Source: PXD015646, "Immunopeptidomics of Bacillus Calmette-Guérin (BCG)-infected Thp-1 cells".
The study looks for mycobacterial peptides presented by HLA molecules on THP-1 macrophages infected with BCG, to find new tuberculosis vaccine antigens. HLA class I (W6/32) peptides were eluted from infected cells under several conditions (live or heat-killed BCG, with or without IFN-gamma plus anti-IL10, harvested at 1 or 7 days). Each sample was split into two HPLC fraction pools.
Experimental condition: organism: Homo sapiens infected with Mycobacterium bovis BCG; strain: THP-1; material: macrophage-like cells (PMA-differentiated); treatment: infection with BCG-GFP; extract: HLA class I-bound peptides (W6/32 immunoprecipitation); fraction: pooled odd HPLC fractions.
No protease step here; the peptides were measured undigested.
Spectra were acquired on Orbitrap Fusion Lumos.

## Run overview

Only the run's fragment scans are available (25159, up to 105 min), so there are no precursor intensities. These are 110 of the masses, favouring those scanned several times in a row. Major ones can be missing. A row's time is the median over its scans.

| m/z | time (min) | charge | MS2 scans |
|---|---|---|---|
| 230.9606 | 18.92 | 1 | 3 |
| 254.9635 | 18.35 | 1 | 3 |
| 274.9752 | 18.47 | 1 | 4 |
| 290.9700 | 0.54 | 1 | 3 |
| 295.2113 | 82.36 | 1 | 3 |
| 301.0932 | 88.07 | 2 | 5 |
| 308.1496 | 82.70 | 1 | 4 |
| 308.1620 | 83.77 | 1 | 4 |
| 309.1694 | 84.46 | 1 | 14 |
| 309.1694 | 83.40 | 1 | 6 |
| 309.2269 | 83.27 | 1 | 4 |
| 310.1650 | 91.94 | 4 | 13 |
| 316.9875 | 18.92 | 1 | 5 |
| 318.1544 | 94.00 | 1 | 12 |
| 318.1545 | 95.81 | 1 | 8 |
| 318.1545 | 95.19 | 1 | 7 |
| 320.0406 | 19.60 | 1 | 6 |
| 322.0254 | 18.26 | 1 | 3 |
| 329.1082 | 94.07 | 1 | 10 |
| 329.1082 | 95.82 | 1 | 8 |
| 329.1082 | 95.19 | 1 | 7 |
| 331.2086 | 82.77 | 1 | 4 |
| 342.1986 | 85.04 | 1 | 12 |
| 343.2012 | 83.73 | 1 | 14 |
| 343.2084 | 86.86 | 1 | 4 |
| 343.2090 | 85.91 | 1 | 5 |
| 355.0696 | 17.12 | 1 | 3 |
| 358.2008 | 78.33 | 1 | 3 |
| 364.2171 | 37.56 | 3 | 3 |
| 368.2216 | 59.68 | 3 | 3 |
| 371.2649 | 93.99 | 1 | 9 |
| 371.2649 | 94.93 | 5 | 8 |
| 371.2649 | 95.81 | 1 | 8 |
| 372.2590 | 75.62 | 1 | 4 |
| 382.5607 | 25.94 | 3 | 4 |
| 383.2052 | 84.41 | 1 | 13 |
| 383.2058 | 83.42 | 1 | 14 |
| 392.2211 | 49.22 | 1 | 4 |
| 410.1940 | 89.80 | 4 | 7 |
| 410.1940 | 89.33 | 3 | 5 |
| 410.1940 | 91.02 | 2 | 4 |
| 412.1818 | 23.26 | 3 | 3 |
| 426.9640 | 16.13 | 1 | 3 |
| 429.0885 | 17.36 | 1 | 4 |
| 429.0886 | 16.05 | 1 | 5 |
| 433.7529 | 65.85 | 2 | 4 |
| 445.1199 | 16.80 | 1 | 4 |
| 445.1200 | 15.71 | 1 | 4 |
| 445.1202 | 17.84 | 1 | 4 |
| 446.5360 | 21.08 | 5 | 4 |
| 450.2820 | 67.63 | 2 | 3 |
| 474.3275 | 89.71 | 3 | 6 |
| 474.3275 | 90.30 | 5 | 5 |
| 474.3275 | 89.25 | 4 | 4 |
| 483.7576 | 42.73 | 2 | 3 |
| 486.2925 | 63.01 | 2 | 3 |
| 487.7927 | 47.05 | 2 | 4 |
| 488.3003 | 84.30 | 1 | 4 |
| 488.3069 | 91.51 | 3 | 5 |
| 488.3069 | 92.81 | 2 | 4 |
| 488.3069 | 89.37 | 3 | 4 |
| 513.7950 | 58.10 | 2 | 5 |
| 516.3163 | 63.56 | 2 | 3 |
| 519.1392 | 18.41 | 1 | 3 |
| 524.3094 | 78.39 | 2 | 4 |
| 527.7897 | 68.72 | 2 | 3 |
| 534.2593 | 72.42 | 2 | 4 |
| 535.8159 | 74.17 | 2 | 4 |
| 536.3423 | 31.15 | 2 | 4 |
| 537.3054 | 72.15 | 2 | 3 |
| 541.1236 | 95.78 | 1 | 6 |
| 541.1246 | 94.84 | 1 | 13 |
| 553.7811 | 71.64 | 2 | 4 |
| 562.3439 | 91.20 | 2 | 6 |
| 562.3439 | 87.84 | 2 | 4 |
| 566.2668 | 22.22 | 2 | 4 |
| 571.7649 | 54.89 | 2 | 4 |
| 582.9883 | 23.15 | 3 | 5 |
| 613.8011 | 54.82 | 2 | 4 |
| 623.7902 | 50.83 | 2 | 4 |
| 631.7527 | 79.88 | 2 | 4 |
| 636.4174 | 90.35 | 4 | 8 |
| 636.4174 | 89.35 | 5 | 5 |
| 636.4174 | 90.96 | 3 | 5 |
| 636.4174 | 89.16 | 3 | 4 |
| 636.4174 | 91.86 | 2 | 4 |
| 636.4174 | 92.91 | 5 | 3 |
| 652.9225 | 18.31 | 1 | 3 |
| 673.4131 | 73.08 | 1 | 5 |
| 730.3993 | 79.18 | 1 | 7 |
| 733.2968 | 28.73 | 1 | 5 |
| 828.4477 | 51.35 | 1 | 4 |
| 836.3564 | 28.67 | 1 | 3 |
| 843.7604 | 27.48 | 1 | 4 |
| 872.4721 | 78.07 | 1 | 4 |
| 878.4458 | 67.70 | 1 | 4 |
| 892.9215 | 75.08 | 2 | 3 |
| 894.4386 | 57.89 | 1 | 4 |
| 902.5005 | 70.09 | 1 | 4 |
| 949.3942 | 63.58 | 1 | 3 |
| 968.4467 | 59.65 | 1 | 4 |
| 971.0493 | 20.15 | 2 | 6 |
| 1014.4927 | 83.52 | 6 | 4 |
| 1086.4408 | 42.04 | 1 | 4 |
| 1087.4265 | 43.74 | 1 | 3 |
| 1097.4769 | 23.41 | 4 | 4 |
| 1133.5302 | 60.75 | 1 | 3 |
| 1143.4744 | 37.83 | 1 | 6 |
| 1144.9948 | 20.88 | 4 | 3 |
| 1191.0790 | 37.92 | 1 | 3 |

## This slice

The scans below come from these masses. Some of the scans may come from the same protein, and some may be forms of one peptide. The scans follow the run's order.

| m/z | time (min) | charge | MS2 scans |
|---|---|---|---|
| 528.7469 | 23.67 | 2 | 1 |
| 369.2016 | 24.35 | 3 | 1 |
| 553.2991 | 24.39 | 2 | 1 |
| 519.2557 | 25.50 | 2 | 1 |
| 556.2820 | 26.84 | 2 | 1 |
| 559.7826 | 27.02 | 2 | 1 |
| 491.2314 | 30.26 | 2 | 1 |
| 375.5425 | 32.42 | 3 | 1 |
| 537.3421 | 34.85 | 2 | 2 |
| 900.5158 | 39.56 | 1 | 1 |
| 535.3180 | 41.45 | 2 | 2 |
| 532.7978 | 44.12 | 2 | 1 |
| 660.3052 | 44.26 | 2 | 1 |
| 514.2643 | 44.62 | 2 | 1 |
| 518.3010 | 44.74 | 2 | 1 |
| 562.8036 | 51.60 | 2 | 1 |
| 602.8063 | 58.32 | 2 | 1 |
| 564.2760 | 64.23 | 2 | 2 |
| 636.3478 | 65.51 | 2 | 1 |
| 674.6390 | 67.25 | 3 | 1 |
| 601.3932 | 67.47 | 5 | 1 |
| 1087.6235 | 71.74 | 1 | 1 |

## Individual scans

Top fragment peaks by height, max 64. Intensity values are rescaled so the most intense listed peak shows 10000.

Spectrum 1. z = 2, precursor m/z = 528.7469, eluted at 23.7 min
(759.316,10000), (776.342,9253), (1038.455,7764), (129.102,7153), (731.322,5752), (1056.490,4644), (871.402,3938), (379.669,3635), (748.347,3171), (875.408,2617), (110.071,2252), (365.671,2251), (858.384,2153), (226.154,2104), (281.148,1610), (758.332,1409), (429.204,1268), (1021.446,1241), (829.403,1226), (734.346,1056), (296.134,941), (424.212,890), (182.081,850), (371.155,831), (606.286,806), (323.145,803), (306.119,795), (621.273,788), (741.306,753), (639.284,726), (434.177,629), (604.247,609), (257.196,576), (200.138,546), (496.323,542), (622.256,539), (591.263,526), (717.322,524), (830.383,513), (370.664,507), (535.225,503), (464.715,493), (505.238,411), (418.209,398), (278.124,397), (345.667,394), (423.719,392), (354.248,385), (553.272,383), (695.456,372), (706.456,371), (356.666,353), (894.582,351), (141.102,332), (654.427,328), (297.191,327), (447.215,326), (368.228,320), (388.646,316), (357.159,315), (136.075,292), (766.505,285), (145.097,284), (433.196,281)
Leading candidate: QGHQTSHVY (confidence 99%)
Source protein: TGF-beta-activated kinase 1 and MAP3K7-binding protein 2 (TAB2, Q9NYJ8, Homo sapiens)
Fragment assignments:
182.081 → y1
281.148 → y2
418.209 → y3
505.238 → y4
606.286 → y5
734.346 → y6
871.402 → y7
464.715 → y8++
323.145 → b3
639.284 → b6
776.342 → b7
875.408 → b8
717.322 → y6-NH3
306.119 → b3-NH3
433.196 → b4-H2O
434.177 → b4-NH3
535.225 → b5-NH3
621.273 → b6-H2O
622.256 → b6-NH3
758.332 → b7-H2O
759.316 → b7-NH3
379.669 → b7-H2O++
858.384 → b8-NH3
429.204 → b8-H2O++
748.347 → a7
110.071 → imm. H
136.075 → imm. Y

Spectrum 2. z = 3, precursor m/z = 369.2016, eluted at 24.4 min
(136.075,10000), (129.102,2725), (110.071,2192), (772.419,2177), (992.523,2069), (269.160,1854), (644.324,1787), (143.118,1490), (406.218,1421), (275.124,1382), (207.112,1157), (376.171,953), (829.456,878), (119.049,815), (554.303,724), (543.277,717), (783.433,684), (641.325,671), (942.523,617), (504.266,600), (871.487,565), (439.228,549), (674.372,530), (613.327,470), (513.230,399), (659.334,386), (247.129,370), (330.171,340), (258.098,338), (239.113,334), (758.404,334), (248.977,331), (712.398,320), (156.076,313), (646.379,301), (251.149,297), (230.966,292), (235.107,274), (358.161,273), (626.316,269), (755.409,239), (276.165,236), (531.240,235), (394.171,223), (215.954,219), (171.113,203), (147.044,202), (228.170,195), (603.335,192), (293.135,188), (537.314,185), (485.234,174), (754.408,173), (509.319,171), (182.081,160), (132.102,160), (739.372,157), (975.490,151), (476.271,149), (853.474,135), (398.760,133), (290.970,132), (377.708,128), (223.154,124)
Leading candidate: YAVKTHHHL (confidence 99%)
Source protein: Extracellular matrix protein 1 (ECM1, Q16610, Homo sapiens)
Fragment assignments:
132.102 → y1
269.160 → y2
406.218 → y3
543.277 → y4
644.324 → y5
772.419 → y6
871.487 → y7
942.523 → y8
235.107 → b2
251.149 → y2-H2O
626.316 → y5-H2O
754.408 → y6-H2O
377.708 → y6-H2O++
853.474 → y7-H2O
207.112 → a2
143.118 → internal AV-CO
171.113 → internal AV
228.170 → internal VK
239.113 → internal TH
247.129 → internal HH-CO
275.124 → internal HH
358.161 → internal THH-H2O
376.171 → internal THH
504.266 → internal KTHH
513.230 → internal THHH
110.071 → imm. H
136.075 → imm. Y

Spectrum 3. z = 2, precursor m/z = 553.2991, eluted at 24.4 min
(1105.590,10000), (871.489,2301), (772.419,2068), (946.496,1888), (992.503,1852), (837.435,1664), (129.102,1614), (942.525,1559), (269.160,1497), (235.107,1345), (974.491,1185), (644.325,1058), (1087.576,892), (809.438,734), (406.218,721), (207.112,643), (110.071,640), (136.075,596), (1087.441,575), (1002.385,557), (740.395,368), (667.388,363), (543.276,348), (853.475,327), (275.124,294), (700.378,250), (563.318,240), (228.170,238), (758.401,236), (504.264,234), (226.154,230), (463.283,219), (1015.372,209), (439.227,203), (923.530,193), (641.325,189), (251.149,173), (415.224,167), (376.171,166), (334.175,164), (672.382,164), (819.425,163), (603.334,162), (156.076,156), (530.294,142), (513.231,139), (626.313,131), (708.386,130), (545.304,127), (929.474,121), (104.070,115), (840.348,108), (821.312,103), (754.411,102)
Same neutral mass as scan 2, in a different charge state and at about the same time. The peaks in common include that scan's b2, y2, y3, y4, y5, y6, y7 and y8.
Leading candidate: YAVKTHHHL (confidence 99%)
Source protein: Extracellular matrix protein 1 (ECM1, Q16610, Homo sapiens)
Fragment assignments:
269.160 → y2
406.218 → y3
543.276 → y4
644.325 → y5
772.419 → y6
871.489 → y7
942.525 → y8
235.107 → b2
334.175 → b3
563.318 → b5
700.378 → b6
837.435 → b7
974.491 → b8
251.149 → y2-H2O
626.313 → y5-H2O
754.411 → y6-H2O
853.475 → y7-H2O
545.304 → b5-H2O
819.425 → b7-H2O
207.112 → a2
672.382 → a6
809.438 → a7
946.496 → a8
1105.590 → prec
228.170 → internal VK
275.124 → internal HH
376.171 → internal THH
504.264 → internal KTHH
513.231 → internal THHH
110.071 → imm. H
136.075 → imm. Y

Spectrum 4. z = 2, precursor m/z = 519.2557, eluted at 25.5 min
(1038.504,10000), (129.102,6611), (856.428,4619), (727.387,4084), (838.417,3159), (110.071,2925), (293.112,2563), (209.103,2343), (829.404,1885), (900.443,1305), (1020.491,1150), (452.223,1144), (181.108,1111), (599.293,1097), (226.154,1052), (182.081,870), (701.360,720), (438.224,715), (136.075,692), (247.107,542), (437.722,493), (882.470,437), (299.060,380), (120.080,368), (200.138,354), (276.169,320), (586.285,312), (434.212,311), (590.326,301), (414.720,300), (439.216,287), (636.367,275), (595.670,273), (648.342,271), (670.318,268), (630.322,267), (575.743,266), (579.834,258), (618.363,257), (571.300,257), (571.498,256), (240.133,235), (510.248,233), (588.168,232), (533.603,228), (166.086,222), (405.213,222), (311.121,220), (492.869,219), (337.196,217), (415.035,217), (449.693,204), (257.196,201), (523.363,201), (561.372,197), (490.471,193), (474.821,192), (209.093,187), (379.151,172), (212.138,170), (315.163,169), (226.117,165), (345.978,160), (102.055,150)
Leading candidate: HAKDFKEY (confidence 99%)
Source protein: SWI/SNF-related matrix-associated actin-dependent regulator of chromatin subfamily A member 2 (SMARCA2, P51531, Homo sapiens) (or a close relative)
Fragment assignments:
182.081 → y1
311.121 → y2
439.216 → y3
586.285 → y4
829.404 → y6
900.443 → y7
209.103 → b2
337.196 → b3
452.223 → b4
599.293 → b5
727.387 → b6
856.428 → b7
293.112 → y2-H2O
434.212 → b4-H2O
838.417 → b7-H2O
181.108 → a2
571.300 → a5
510.248 → prec-H2O++
200.138 → internal AK
276.169 → internal FK
315.163 → internal AKD
405.213 → internal FKE
102.055 → imm. E
110.071 → imm. H
120.080 → imm. F
136.075 → imm. Y

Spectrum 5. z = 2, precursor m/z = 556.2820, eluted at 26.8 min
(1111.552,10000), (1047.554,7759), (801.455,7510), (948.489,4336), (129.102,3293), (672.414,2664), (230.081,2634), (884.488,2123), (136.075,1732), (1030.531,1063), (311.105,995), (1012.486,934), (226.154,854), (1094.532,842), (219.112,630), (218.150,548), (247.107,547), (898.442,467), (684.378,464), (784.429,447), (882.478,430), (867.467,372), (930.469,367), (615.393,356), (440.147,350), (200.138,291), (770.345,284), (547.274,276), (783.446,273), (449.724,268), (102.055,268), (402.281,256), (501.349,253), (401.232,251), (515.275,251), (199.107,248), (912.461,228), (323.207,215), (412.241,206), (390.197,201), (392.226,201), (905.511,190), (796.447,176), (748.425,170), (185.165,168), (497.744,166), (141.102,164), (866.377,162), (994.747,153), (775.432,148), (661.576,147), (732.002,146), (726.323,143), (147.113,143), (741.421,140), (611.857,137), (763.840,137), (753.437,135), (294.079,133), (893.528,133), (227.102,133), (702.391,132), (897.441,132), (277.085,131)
Leading candidate: YM(ox)EGNVRKV (confidence 99%)
Source protein: Aminopeptidase N (ANPEP, P15144, Homo sapiens)
Fragment assignments:
402.281 → y3
501.349 → y4
615.393 → y5
672.414 → y6
801.455 → y7
401.232 → y7++
948.489 → y8
311.105 → b2
440.147 → b3
866.377 → b7
497.744 → b8++
783.446 → y7-H2O
784.429 → y7-NH3
392.226 → y7-H2O++
884.488 → y8-CH4SO
247.107 → b2-CH4SO
547.274 → prec-H2O++
1111.552 → prec
102.055 → imm. E
136.075 → imm. Y

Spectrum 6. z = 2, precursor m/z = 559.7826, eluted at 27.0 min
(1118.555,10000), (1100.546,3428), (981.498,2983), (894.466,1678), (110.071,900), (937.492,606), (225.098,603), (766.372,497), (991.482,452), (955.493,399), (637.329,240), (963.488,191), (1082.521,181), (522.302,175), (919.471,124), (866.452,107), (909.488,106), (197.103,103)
Leading candidate: HSKEDRLAY (confidence 99%)
Source protein: Transmembrane protein 101 (TMEM101, Q96IK0, Homo sapiens)
Fragment assignments:
522.302 → y4
637.329 → y5
766.372 → y6
894.466 → y7
981.498 → y8
225.098 → b2
866.452 → b7
963.488 → y8-H2O
919.471 → b8-H2O
197.103 → a2
1118.555 → prec
110.071 → imm. H

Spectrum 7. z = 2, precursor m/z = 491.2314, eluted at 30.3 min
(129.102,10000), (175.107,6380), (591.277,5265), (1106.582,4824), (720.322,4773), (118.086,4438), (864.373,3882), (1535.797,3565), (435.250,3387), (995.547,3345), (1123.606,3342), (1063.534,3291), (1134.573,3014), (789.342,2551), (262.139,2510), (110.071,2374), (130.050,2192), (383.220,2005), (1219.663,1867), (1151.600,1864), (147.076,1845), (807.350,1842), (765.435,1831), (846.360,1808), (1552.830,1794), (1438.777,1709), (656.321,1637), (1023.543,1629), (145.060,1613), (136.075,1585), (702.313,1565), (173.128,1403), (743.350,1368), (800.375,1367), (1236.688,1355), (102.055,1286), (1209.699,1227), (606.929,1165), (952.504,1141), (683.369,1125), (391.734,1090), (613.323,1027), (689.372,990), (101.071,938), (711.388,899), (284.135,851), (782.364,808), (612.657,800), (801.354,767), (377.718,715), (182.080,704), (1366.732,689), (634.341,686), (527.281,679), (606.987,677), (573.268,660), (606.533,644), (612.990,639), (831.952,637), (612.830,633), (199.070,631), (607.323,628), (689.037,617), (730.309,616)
Leading candidate: KM(ox)TDVESGV (confidence 99%)
Source protein: cAMP-dependent protein kinase inhibitor beta (PKIB, Q9C010, Homo sapiens)
Fragment assignments:
118.086 → y1
175.107 → y2
262.139 → y3
591.277 → b5
720.322 → b6
807.350 → b7
864.373 → b8
527.281 → b5-CH4SO
573.268 → b5-H2O
656.321 → b6-CH4SO
702.313 → b6-H2O
743.350 → b7-CH4SO
789.342 → b7-H2O
800.375 → b8-CH4SO
846.360 → b8-H2O
102.055 → imm. E

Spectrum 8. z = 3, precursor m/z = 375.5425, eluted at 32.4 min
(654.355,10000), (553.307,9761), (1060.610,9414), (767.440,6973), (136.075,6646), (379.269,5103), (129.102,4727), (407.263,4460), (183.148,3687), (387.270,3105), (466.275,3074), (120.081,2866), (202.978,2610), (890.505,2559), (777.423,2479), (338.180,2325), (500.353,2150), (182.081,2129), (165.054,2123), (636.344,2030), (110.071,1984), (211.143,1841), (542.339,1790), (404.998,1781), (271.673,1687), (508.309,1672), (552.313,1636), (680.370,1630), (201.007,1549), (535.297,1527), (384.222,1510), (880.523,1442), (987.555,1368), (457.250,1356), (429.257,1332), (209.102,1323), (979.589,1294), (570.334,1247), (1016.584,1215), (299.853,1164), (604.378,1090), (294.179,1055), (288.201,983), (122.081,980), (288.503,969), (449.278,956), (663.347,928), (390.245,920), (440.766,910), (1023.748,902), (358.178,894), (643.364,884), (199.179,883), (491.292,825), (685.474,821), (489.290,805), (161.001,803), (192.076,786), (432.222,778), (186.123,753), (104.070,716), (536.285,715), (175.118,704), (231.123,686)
Leading candidate: M(ox)PIITSKRY (confidence 99%)
Source protein: tRNA-splicing endonuclease subunit Sen2 (TSEN2, Q8NCE0, Homo sapiens)
Fragment assignments:
182.081 → y1
338.180 → y2
466.275 → y3
553.307 → y4
654.355 → y5
767.440 → y6
384.222 → y6++
880.523 → y7
440.766 → y7++
294.179 → y7+++
489.290 → y8++
358.178 → b3
535.297 → y4-H2O
536.285 → y4-NH3
636.344 → y5-H2O
407.263 → b4-CH4SO
508.309 → b5-CH4SO
136.075 → imm. Y

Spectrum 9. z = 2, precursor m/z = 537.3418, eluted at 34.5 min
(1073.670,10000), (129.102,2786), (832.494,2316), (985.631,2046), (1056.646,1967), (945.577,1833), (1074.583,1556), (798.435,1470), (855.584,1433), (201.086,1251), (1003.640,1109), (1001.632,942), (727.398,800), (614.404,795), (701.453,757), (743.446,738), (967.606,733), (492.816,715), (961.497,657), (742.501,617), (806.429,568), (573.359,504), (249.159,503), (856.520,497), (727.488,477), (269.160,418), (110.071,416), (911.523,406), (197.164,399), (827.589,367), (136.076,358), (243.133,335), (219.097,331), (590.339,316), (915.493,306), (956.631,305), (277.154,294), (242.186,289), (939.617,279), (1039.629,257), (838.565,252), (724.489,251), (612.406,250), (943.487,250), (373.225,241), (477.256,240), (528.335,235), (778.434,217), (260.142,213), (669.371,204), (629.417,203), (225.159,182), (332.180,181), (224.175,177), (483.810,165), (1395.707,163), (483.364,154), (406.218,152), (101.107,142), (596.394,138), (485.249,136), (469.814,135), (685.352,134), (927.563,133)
Leading candidate: KLMKKLLEA (confidence 99%)
Source protein: Alpha-soluble NSF attachment protein (NAPA, P54920, Homo sapiens)
Fragment assignments:
219.097 → y2
332.180 → y3
573.359 → y5
701.453 → y6
832.494 → y7
945.577 → y8
242.186 → b2
373.225 → b3
629.417 → b5
742.501 → b6
855.584 → b7
492.816 → b8++
201.086 → y2-H2O
927.563 → y8-H2O
224.175 → b2-H2O
225.159 → b2-NH3
724.489 → b6-H2O
967.606 → b8-NH3
483.810 → b8-H2O++
101.107 → a1
827.589 → a7
528.335 → prec-H2O++
1073.670 → prec
483.364 → internal KKLL

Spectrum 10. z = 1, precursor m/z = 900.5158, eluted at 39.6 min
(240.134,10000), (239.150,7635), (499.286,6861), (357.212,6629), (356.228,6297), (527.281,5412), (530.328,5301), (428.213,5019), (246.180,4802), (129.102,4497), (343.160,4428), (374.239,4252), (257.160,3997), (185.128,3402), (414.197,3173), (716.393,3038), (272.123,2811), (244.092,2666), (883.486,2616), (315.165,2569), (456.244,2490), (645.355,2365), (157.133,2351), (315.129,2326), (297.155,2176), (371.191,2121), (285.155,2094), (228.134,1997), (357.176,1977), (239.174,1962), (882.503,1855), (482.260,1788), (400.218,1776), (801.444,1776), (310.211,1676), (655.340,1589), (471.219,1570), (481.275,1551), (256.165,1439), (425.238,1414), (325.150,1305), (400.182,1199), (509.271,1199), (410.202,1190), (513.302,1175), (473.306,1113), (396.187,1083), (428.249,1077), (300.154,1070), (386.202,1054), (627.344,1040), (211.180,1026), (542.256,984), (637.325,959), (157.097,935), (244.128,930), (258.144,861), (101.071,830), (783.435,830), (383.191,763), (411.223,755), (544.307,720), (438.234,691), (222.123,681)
Leading candidate: ALADGVQKV (confidence 99%)
Source protein: Apolipoprotein L1 (APOL1, O14791, Homo sapiens)
Fragment assignments:
246.180 → y2
374.239 → y3
473.306 → y4
530.328 → y5
645.355 → y6
716.393 → y7
185.128 → b2
256.165 → b3
371.191 → b4
428.213 → b5
527.281 → b6
655.340 → b7
783.435 → b8
356.228 → y3-H2O
513.302 → y5-NH3
627.344 → y6-H2O
410.202 → b5-H2O
509.271 → b6-H2O
637.325 → b7-H2O
157.133 → a2
400.218 → a5
499.286 → a6
882.503 → prec-H2O
883.486 → prec-NH3
244.092 → internal ADG
272.123 → internal DGV
285.155 → internal GVQ
300.154 → internal LAD
343.160 → internal ADGV
357.176 → internal LADG
400.182 → internal DGVQ
101.071 → imm. Q

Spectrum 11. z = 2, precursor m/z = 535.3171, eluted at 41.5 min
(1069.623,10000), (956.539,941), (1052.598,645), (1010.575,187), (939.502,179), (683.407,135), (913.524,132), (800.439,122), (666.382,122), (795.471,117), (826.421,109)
Leading candidate: no peptide assigned

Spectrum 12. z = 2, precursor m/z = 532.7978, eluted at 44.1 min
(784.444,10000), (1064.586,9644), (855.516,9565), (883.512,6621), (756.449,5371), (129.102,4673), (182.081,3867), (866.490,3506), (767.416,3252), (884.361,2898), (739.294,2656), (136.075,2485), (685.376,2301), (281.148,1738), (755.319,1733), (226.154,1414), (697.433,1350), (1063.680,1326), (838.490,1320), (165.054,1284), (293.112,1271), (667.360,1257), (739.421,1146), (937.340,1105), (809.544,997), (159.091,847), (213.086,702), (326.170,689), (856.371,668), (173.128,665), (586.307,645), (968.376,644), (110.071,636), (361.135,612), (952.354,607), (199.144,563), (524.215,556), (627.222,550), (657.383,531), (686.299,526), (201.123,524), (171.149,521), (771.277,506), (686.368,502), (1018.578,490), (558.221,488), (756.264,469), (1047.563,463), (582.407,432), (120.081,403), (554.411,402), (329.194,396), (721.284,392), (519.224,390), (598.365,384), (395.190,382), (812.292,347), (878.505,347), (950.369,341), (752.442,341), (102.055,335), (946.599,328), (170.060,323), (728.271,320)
Leading candidate: WDRKVVVY (confidence 98%)
Source protein: Tudor domain-containing protein 7 (TDRD7, Q8NHU6, Homo sapiens)
Fragment assignments:
182.081 → y1
281.148 → y2
878.505 → y7
586.307 → b4
685.376 → b5
784.444 → b6
883.512 → b7
667.360 → b5-H2O
767.416 → b6-NH3
866.490 → b7-NH3
657.383 → a5
756.449 → a6
855.516 → a7
1064.586 → prec
136.075 → imm. Y
159.091 → imm. W

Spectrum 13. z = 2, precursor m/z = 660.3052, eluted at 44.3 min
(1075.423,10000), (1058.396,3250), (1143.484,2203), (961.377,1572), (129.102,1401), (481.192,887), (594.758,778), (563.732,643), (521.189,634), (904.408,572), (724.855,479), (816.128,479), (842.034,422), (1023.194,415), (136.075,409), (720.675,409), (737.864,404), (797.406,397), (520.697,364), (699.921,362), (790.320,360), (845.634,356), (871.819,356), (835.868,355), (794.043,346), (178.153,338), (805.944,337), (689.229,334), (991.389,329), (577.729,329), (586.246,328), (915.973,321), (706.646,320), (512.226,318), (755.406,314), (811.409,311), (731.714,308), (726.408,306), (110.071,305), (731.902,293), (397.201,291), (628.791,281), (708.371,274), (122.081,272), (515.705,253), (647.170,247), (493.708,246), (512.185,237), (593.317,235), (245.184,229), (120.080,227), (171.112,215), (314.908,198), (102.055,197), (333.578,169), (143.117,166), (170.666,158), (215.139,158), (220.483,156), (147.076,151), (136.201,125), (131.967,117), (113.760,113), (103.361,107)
Leading candidate: KMHDYDGNNLL (confidence 99%)
Source protein: Multiple coagulation factor deficiency protein 2 (MCFD2, Q8NI22, Homo sapiens)
Fragment assignments:
245.184 → y2
397.201 → b3
512.226 → b4
790.320 → b6
961.377 → b8
481.192 → b8++
1075.423 → b9
594.758 → b10++
1058.396 → b9-NH3
586.246 → b10-NH3++
110.071 → imm. H
136.075 → imm. Y

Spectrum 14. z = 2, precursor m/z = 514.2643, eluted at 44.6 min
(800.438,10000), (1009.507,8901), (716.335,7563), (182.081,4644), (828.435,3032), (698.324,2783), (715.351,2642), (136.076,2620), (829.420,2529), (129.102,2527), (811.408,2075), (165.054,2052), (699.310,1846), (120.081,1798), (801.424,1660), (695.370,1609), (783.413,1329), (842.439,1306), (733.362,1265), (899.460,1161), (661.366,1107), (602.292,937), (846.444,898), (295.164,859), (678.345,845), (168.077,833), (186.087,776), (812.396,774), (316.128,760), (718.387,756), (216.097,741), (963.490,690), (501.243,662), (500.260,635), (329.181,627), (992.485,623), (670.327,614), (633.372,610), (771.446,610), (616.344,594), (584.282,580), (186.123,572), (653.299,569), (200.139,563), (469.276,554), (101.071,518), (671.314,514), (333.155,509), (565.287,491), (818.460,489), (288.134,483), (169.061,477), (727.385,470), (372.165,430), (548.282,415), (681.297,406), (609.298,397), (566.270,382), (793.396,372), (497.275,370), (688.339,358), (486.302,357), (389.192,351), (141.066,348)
Leading candidate: QGFGKTNIY (confidence 99%)
Source protein: STING ER exit protein (STEEP1, Q9H5V9, Homo sapiens)
Fragment assignments:
182.081 → y1
295.164 → y2
695.370 → y6
842.439 → y7
899.460 → y8
186.087 → b2
333.155 → b3
733.362 → b7
846.444 → b8
678.345 → y6-NH3
168.077 → b2-H2O
169.061 → b2-NH3
316.128 → b3-NH3
372.165 → b4-H2O
500.260 → b5-H2O
501.243 → b5-NH3
602.292 → b6-NH3
715.351 → b7-H2O
716.335 → b7-NH3
828.435 → b8-H2O
829.420 → b8-NH3
101.071 → a1
186.123 → internal GK
216.097 → internal TN
329.181 → internal TNI
120.081 → imm. F
136.076 → imm. Y

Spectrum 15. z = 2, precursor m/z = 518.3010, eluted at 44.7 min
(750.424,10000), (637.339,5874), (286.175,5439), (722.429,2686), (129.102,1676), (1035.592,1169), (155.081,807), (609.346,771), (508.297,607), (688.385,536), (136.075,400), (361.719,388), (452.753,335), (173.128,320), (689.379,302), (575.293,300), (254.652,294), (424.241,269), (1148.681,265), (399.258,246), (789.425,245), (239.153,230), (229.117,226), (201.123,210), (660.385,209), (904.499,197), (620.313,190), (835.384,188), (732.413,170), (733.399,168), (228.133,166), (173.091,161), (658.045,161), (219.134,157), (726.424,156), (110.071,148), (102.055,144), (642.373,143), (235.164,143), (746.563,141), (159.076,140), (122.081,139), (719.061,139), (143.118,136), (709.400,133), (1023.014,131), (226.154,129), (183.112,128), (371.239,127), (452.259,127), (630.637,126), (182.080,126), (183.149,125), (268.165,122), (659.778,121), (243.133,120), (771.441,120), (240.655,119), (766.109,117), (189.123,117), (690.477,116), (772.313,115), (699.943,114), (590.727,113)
Leading candidate: RLTHELPGI (confidence 98%)
Source protein: Deoxynucleotidyltransferase terminal-interacting protein 1 (DNTTIP1, Q9H147, Homo sapiens)
Fragment assignments:
189.123 → y2
286.175 → y3
399.258 → y4
371.239 → b3
508.297 → b4
254.652 → b4++
637.339 → b5
750.424 → b6
424.241 → b7++
904.499 → b8
452.753 → b8++
268.165 → y3-H2O
620.313 → b5-NH3
732.413 → b6-H2O
733.399 → b6-NH3
609.346 → a5
722.429 → a6
1035.592 → prec
155.081 → internal PG
243.133 → internal EL
102.055 → imm. E
110.071 → imm. H

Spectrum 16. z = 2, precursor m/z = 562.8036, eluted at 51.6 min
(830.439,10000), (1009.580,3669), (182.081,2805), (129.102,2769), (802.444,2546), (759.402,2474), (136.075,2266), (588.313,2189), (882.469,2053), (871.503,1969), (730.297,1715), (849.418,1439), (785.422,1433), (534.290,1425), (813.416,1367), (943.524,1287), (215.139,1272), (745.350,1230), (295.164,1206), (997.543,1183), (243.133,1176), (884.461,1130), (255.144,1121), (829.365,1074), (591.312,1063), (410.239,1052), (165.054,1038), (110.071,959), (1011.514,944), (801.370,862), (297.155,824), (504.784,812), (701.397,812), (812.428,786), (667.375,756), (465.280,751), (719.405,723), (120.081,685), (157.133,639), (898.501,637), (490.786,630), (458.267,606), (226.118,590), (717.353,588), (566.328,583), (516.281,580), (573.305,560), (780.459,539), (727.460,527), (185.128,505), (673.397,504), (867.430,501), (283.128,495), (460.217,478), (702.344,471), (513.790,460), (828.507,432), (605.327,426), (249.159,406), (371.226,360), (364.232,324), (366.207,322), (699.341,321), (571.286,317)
Leading candidate: LEKYPQAIY (confidence 99%)
Source protein: 52 kDa repressor of the inhibitor of the protein kinase (THAP12, O43422, Homo sapiens)
Fragment assignments:
182.081 → y1
295.164 → y2
591.312 → y5
882.469 → y7
1011.514 → y8
243.133 → b2
371.226 → b3
534.290 → b4
759.402 → b6
830.439 → b7
943.524 → b8
516.281 → b4-H2O
812.428 → b7-H2O
813.416 → b7-NH3
215.139 → a2
802.444 → a7
157.133 → internal AI-CO
185.128 → internal AI
226.118 → internal PQ
297.155 → internal PQA
410.239 → internal PQAI
460.217 → internal YPQA
136.075 → imm. Y

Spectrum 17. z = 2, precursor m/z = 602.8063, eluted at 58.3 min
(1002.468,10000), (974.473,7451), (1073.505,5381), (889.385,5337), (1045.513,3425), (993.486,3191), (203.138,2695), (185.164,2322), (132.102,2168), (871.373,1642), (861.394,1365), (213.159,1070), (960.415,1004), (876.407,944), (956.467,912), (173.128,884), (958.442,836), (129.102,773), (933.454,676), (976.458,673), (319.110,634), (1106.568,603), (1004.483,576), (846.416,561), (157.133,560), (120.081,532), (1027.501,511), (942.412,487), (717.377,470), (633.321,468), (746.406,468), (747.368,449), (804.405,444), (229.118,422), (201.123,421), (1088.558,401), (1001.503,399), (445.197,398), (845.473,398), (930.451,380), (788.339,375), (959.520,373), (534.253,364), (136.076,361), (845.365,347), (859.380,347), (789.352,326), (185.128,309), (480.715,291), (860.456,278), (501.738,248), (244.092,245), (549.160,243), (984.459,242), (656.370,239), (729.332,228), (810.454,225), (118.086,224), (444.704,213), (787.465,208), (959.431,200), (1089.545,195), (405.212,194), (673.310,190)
Leading candidate: no confident match
Seems to contain ions of: VLFEKEVNEV [z=2] - y1 118.086, b2 213.159, y6 717.377, b6 746.406, b7 845.473, y7 846.416, b8 959.520, y8 993.486, b9 1088.558, y9 1106.568

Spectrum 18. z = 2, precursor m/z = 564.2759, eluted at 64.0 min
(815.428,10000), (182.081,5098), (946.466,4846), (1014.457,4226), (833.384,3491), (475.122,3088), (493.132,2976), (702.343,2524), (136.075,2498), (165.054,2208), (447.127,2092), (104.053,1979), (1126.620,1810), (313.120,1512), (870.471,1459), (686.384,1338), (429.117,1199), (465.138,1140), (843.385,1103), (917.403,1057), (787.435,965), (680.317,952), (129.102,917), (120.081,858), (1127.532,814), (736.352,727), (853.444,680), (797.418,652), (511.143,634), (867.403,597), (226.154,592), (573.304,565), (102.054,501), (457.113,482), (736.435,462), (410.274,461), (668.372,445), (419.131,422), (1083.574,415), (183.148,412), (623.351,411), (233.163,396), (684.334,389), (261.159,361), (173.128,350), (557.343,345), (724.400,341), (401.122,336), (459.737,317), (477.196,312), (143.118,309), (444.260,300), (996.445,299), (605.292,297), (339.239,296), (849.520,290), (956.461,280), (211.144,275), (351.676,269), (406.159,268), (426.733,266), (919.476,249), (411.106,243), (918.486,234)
Leading candidate: LPKAFEEMY (confidence 99%)
Source protein: Tudor domain-containing protein 7 (TDRD7, Q8NHU6, Homo sapiens)
Fragment assignments:
182.081 → y1
313.120 → y2
917.403 → y7
1014.457 → y8
211.144 → b2
339.239 → b3
410.274 → b4
557.343 → b5
686.384 → b6
815.428 → b7
946.466 → b8
996.445 → y8-H2O
668.372 → b6-H2O
797.418 → b7-H2O
183.148 → a2
787.435 → a7
226.154 → internal PK
406.159 → internal FEE
444.260 → internal PKAF
477.196 → internal AFEE
573.304 → internal PKAFE
702.343 → internal PKAFEE
102.054 → imm. E
104.053 → imm. M
120.081 → imm. F
136.075 → imm. Y

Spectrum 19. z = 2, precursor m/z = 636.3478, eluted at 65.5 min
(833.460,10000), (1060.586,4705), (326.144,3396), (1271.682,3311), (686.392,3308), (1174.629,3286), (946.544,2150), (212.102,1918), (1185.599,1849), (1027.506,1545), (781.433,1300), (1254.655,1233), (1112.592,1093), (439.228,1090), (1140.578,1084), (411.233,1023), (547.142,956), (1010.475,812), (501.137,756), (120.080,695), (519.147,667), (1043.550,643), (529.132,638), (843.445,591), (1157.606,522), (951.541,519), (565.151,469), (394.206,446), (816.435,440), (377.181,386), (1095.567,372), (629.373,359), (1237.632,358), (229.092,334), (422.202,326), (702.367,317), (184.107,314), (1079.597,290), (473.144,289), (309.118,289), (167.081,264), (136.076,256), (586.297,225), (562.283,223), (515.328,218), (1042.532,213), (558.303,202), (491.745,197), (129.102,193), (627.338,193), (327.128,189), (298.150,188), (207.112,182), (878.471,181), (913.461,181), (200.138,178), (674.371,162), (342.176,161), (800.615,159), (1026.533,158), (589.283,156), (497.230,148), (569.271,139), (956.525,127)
Leading candidate: PNNIFGNRNLL (confidence 99%)
Source protein: Alkyldihydroxyacetonephosphate synthase, peroxisomal (AGPS, O00116, Homo sapiens)
Fragment assignments:
515.328 → y4
629.373 → y5
686.392 → y6
833.460 → y7
946.544 → y8
1060.586 → y9
1174.629 → y10
212.102 → b2
326.144 → b3
439.228 → b4
586.297 → b5
913.461 → b8
1027.506 → b9
1140.578 → b10
816.435 → y7-NH3
1043.550 → y9-NH3
1157.606 → y10-NH3
309.118 → b3-NH3
422.202 → b4-NH3
569.271 → b5-NH3
1010.475 → b9-NH3
562.283 → b10-NH3++
184.107 → a2
298.150 → a3
411.233 → a4
558.303 → a5
1112.592 → a10
627.338 → prec-H2O++
1271.682 → prec
229.092 → internal NN
342.176 → internal NNI
120.080 → imm. F

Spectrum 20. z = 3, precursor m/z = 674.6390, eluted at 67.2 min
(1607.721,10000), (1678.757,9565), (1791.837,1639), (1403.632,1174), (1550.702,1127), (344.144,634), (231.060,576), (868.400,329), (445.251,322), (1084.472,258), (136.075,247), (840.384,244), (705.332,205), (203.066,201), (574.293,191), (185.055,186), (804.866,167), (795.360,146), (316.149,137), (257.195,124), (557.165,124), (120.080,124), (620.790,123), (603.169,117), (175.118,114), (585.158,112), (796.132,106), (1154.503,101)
Leading candidate: DDLAGFYRSEYMEGNVR (confidence 99%)
Source protein: Aminopeptidase N (ANPEP, P15144, Homo sapiens)
Fragment assignments:
175.118 → y1
445.251 → y4
574.293 → y5
705.332 → y6
868.400 → y7
1084.472 → y9
620.790 → y10++
1403.632 → y11
1550.702 → y12
1607.721 → y13
1678.757 → y14
1791.837 → y15
231.060 → b2
344.144 → b3
1154.503 → b10
795.360 → y13-H2O++
203.066 → a2
316.149 → a3
120.080 → imm. F
136.075 → imm. Y

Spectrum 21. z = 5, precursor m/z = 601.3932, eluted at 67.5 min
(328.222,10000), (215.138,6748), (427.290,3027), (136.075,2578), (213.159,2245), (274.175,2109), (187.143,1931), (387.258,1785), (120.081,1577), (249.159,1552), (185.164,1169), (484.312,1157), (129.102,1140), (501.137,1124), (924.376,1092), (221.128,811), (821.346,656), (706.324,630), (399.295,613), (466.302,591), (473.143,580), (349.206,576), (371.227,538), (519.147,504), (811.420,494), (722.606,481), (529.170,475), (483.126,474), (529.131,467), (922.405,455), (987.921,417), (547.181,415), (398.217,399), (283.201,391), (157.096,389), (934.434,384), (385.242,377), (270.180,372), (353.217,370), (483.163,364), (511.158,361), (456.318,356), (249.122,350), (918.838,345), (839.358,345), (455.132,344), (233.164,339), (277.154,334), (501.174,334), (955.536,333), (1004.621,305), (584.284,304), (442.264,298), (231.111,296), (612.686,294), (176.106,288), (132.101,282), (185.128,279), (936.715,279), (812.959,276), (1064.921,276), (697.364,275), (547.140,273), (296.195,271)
Leading candidate: none found

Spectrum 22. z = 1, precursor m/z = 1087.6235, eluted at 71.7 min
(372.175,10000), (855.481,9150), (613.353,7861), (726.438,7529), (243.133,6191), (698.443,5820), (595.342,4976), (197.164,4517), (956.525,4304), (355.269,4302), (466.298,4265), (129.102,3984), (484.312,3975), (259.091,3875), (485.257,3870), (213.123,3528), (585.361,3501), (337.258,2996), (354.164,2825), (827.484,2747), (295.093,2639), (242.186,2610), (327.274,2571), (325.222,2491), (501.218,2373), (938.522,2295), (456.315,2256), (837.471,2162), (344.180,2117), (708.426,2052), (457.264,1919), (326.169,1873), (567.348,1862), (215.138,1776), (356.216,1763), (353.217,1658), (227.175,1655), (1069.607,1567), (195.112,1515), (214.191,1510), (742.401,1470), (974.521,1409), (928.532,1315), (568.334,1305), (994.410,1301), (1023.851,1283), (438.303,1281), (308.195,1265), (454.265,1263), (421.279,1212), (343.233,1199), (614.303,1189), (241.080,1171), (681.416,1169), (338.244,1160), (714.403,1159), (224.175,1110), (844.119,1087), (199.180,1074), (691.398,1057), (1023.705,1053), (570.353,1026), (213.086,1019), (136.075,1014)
Leading candidate: KLIEELETL (confidence 99%)
Source protein: cAMP-responsive element modulator (CREM, Q03060, Homo sapiens)
Fragment assignments:
242.186 → b2
355.269 → b3
484.312 → b4
613.353 → b5
726.438 → b6
855.481 → b7
956.525 → b8
215.138 → y2-H2O
344.180 → y3-H2O
457.264 → y4-H2O
466.298 → b4-H2O
595.342 → b5-H2O
708.426 → b6-H2O
837.471 → b7-H2O
938.522 → b8-H2O
214.191 → a2
327.274 → a3
456.315 → a4
585.361 → a5
698.443 → a6
827.484 → a7
928.532 → a8
1069.607 → prec-H2O
354.164 → internal IEE-H2O
356.216 → internal LIE
372.175 → internal IEE
485.257 → internal LIEE
501.218 → internal EELE

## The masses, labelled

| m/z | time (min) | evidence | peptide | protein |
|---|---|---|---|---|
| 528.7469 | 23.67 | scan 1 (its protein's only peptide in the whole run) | QGHQTSHVY | TAB2 (rests on one peptide) |
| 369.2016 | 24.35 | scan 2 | YAVKTHHHL | ECM1 |
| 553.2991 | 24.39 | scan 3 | YAVKTHHHL | ECM1 |
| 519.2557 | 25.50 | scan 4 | HAKDFKEY | SMARCA2 (or a close relative) |
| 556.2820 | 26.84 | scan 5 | YM(ox)EGNVRKV | ANPEP |
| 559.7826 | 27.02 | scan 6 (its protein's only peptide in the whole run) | HSKEDRLAY | TMEM101 (rests on one peptide) |
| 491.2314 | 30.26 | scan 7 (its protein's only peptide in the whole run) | KM(ox)TDVESGV | PKIB (rests on one peptide) |
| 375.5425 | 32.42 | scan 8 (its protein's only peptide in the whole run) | M(ox)PIITSKRY | TSEN2 (rests on one peptide) |
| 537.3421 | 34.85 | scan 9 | KLMKKLLEA | NAPA |
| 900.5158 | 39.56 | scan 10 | ALADGVQKV | APOL1 |
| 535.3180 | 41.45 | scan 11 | not assigned | - |
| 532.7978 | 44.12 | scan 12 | WDRKVVVY | TDRD7 |
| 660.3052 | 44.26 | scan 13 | KMHDYDGNNLL | MCFD2 |
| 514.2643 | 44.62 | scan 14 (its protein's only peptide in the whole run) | QGFGKTNIY | STEEP1 (rests on one peptide) |
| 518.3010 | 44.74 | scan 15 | RLTHELPGI | DNTTIP1 |
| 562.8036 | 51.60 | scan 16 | LEKYPQAIY | THAP12 |
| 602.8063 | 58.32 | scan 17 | not assigned | - |
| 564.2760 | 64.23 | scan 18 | LPKAFEEMY | TDRD7 |
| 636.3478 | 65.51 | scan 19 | PNNIFGNRNLL | AGPS |
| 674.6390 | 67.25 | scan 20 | DDLAGFYRSEYMEGNVR | ANPEP |
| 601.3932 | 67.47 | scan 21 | not assigned | - |
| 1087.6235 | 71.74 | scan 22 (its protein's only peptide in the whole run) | KLIEELETL | CREM (rests on one peptide) |

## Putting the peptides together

- Scans 5 and 20: 2 peptides of Aminopeptidase N (ANPEP, P15144, Homo sapiens). These scans cover residues 188-206 of its 967 residues.
- Scans 12 and 18: 2 peptides of Tudor domain-containing protein 7 (TDRD7, Q8NHU6, Homo sapiens). These scans cover residues 361-369 and 1063-1070 of its 1098 residues.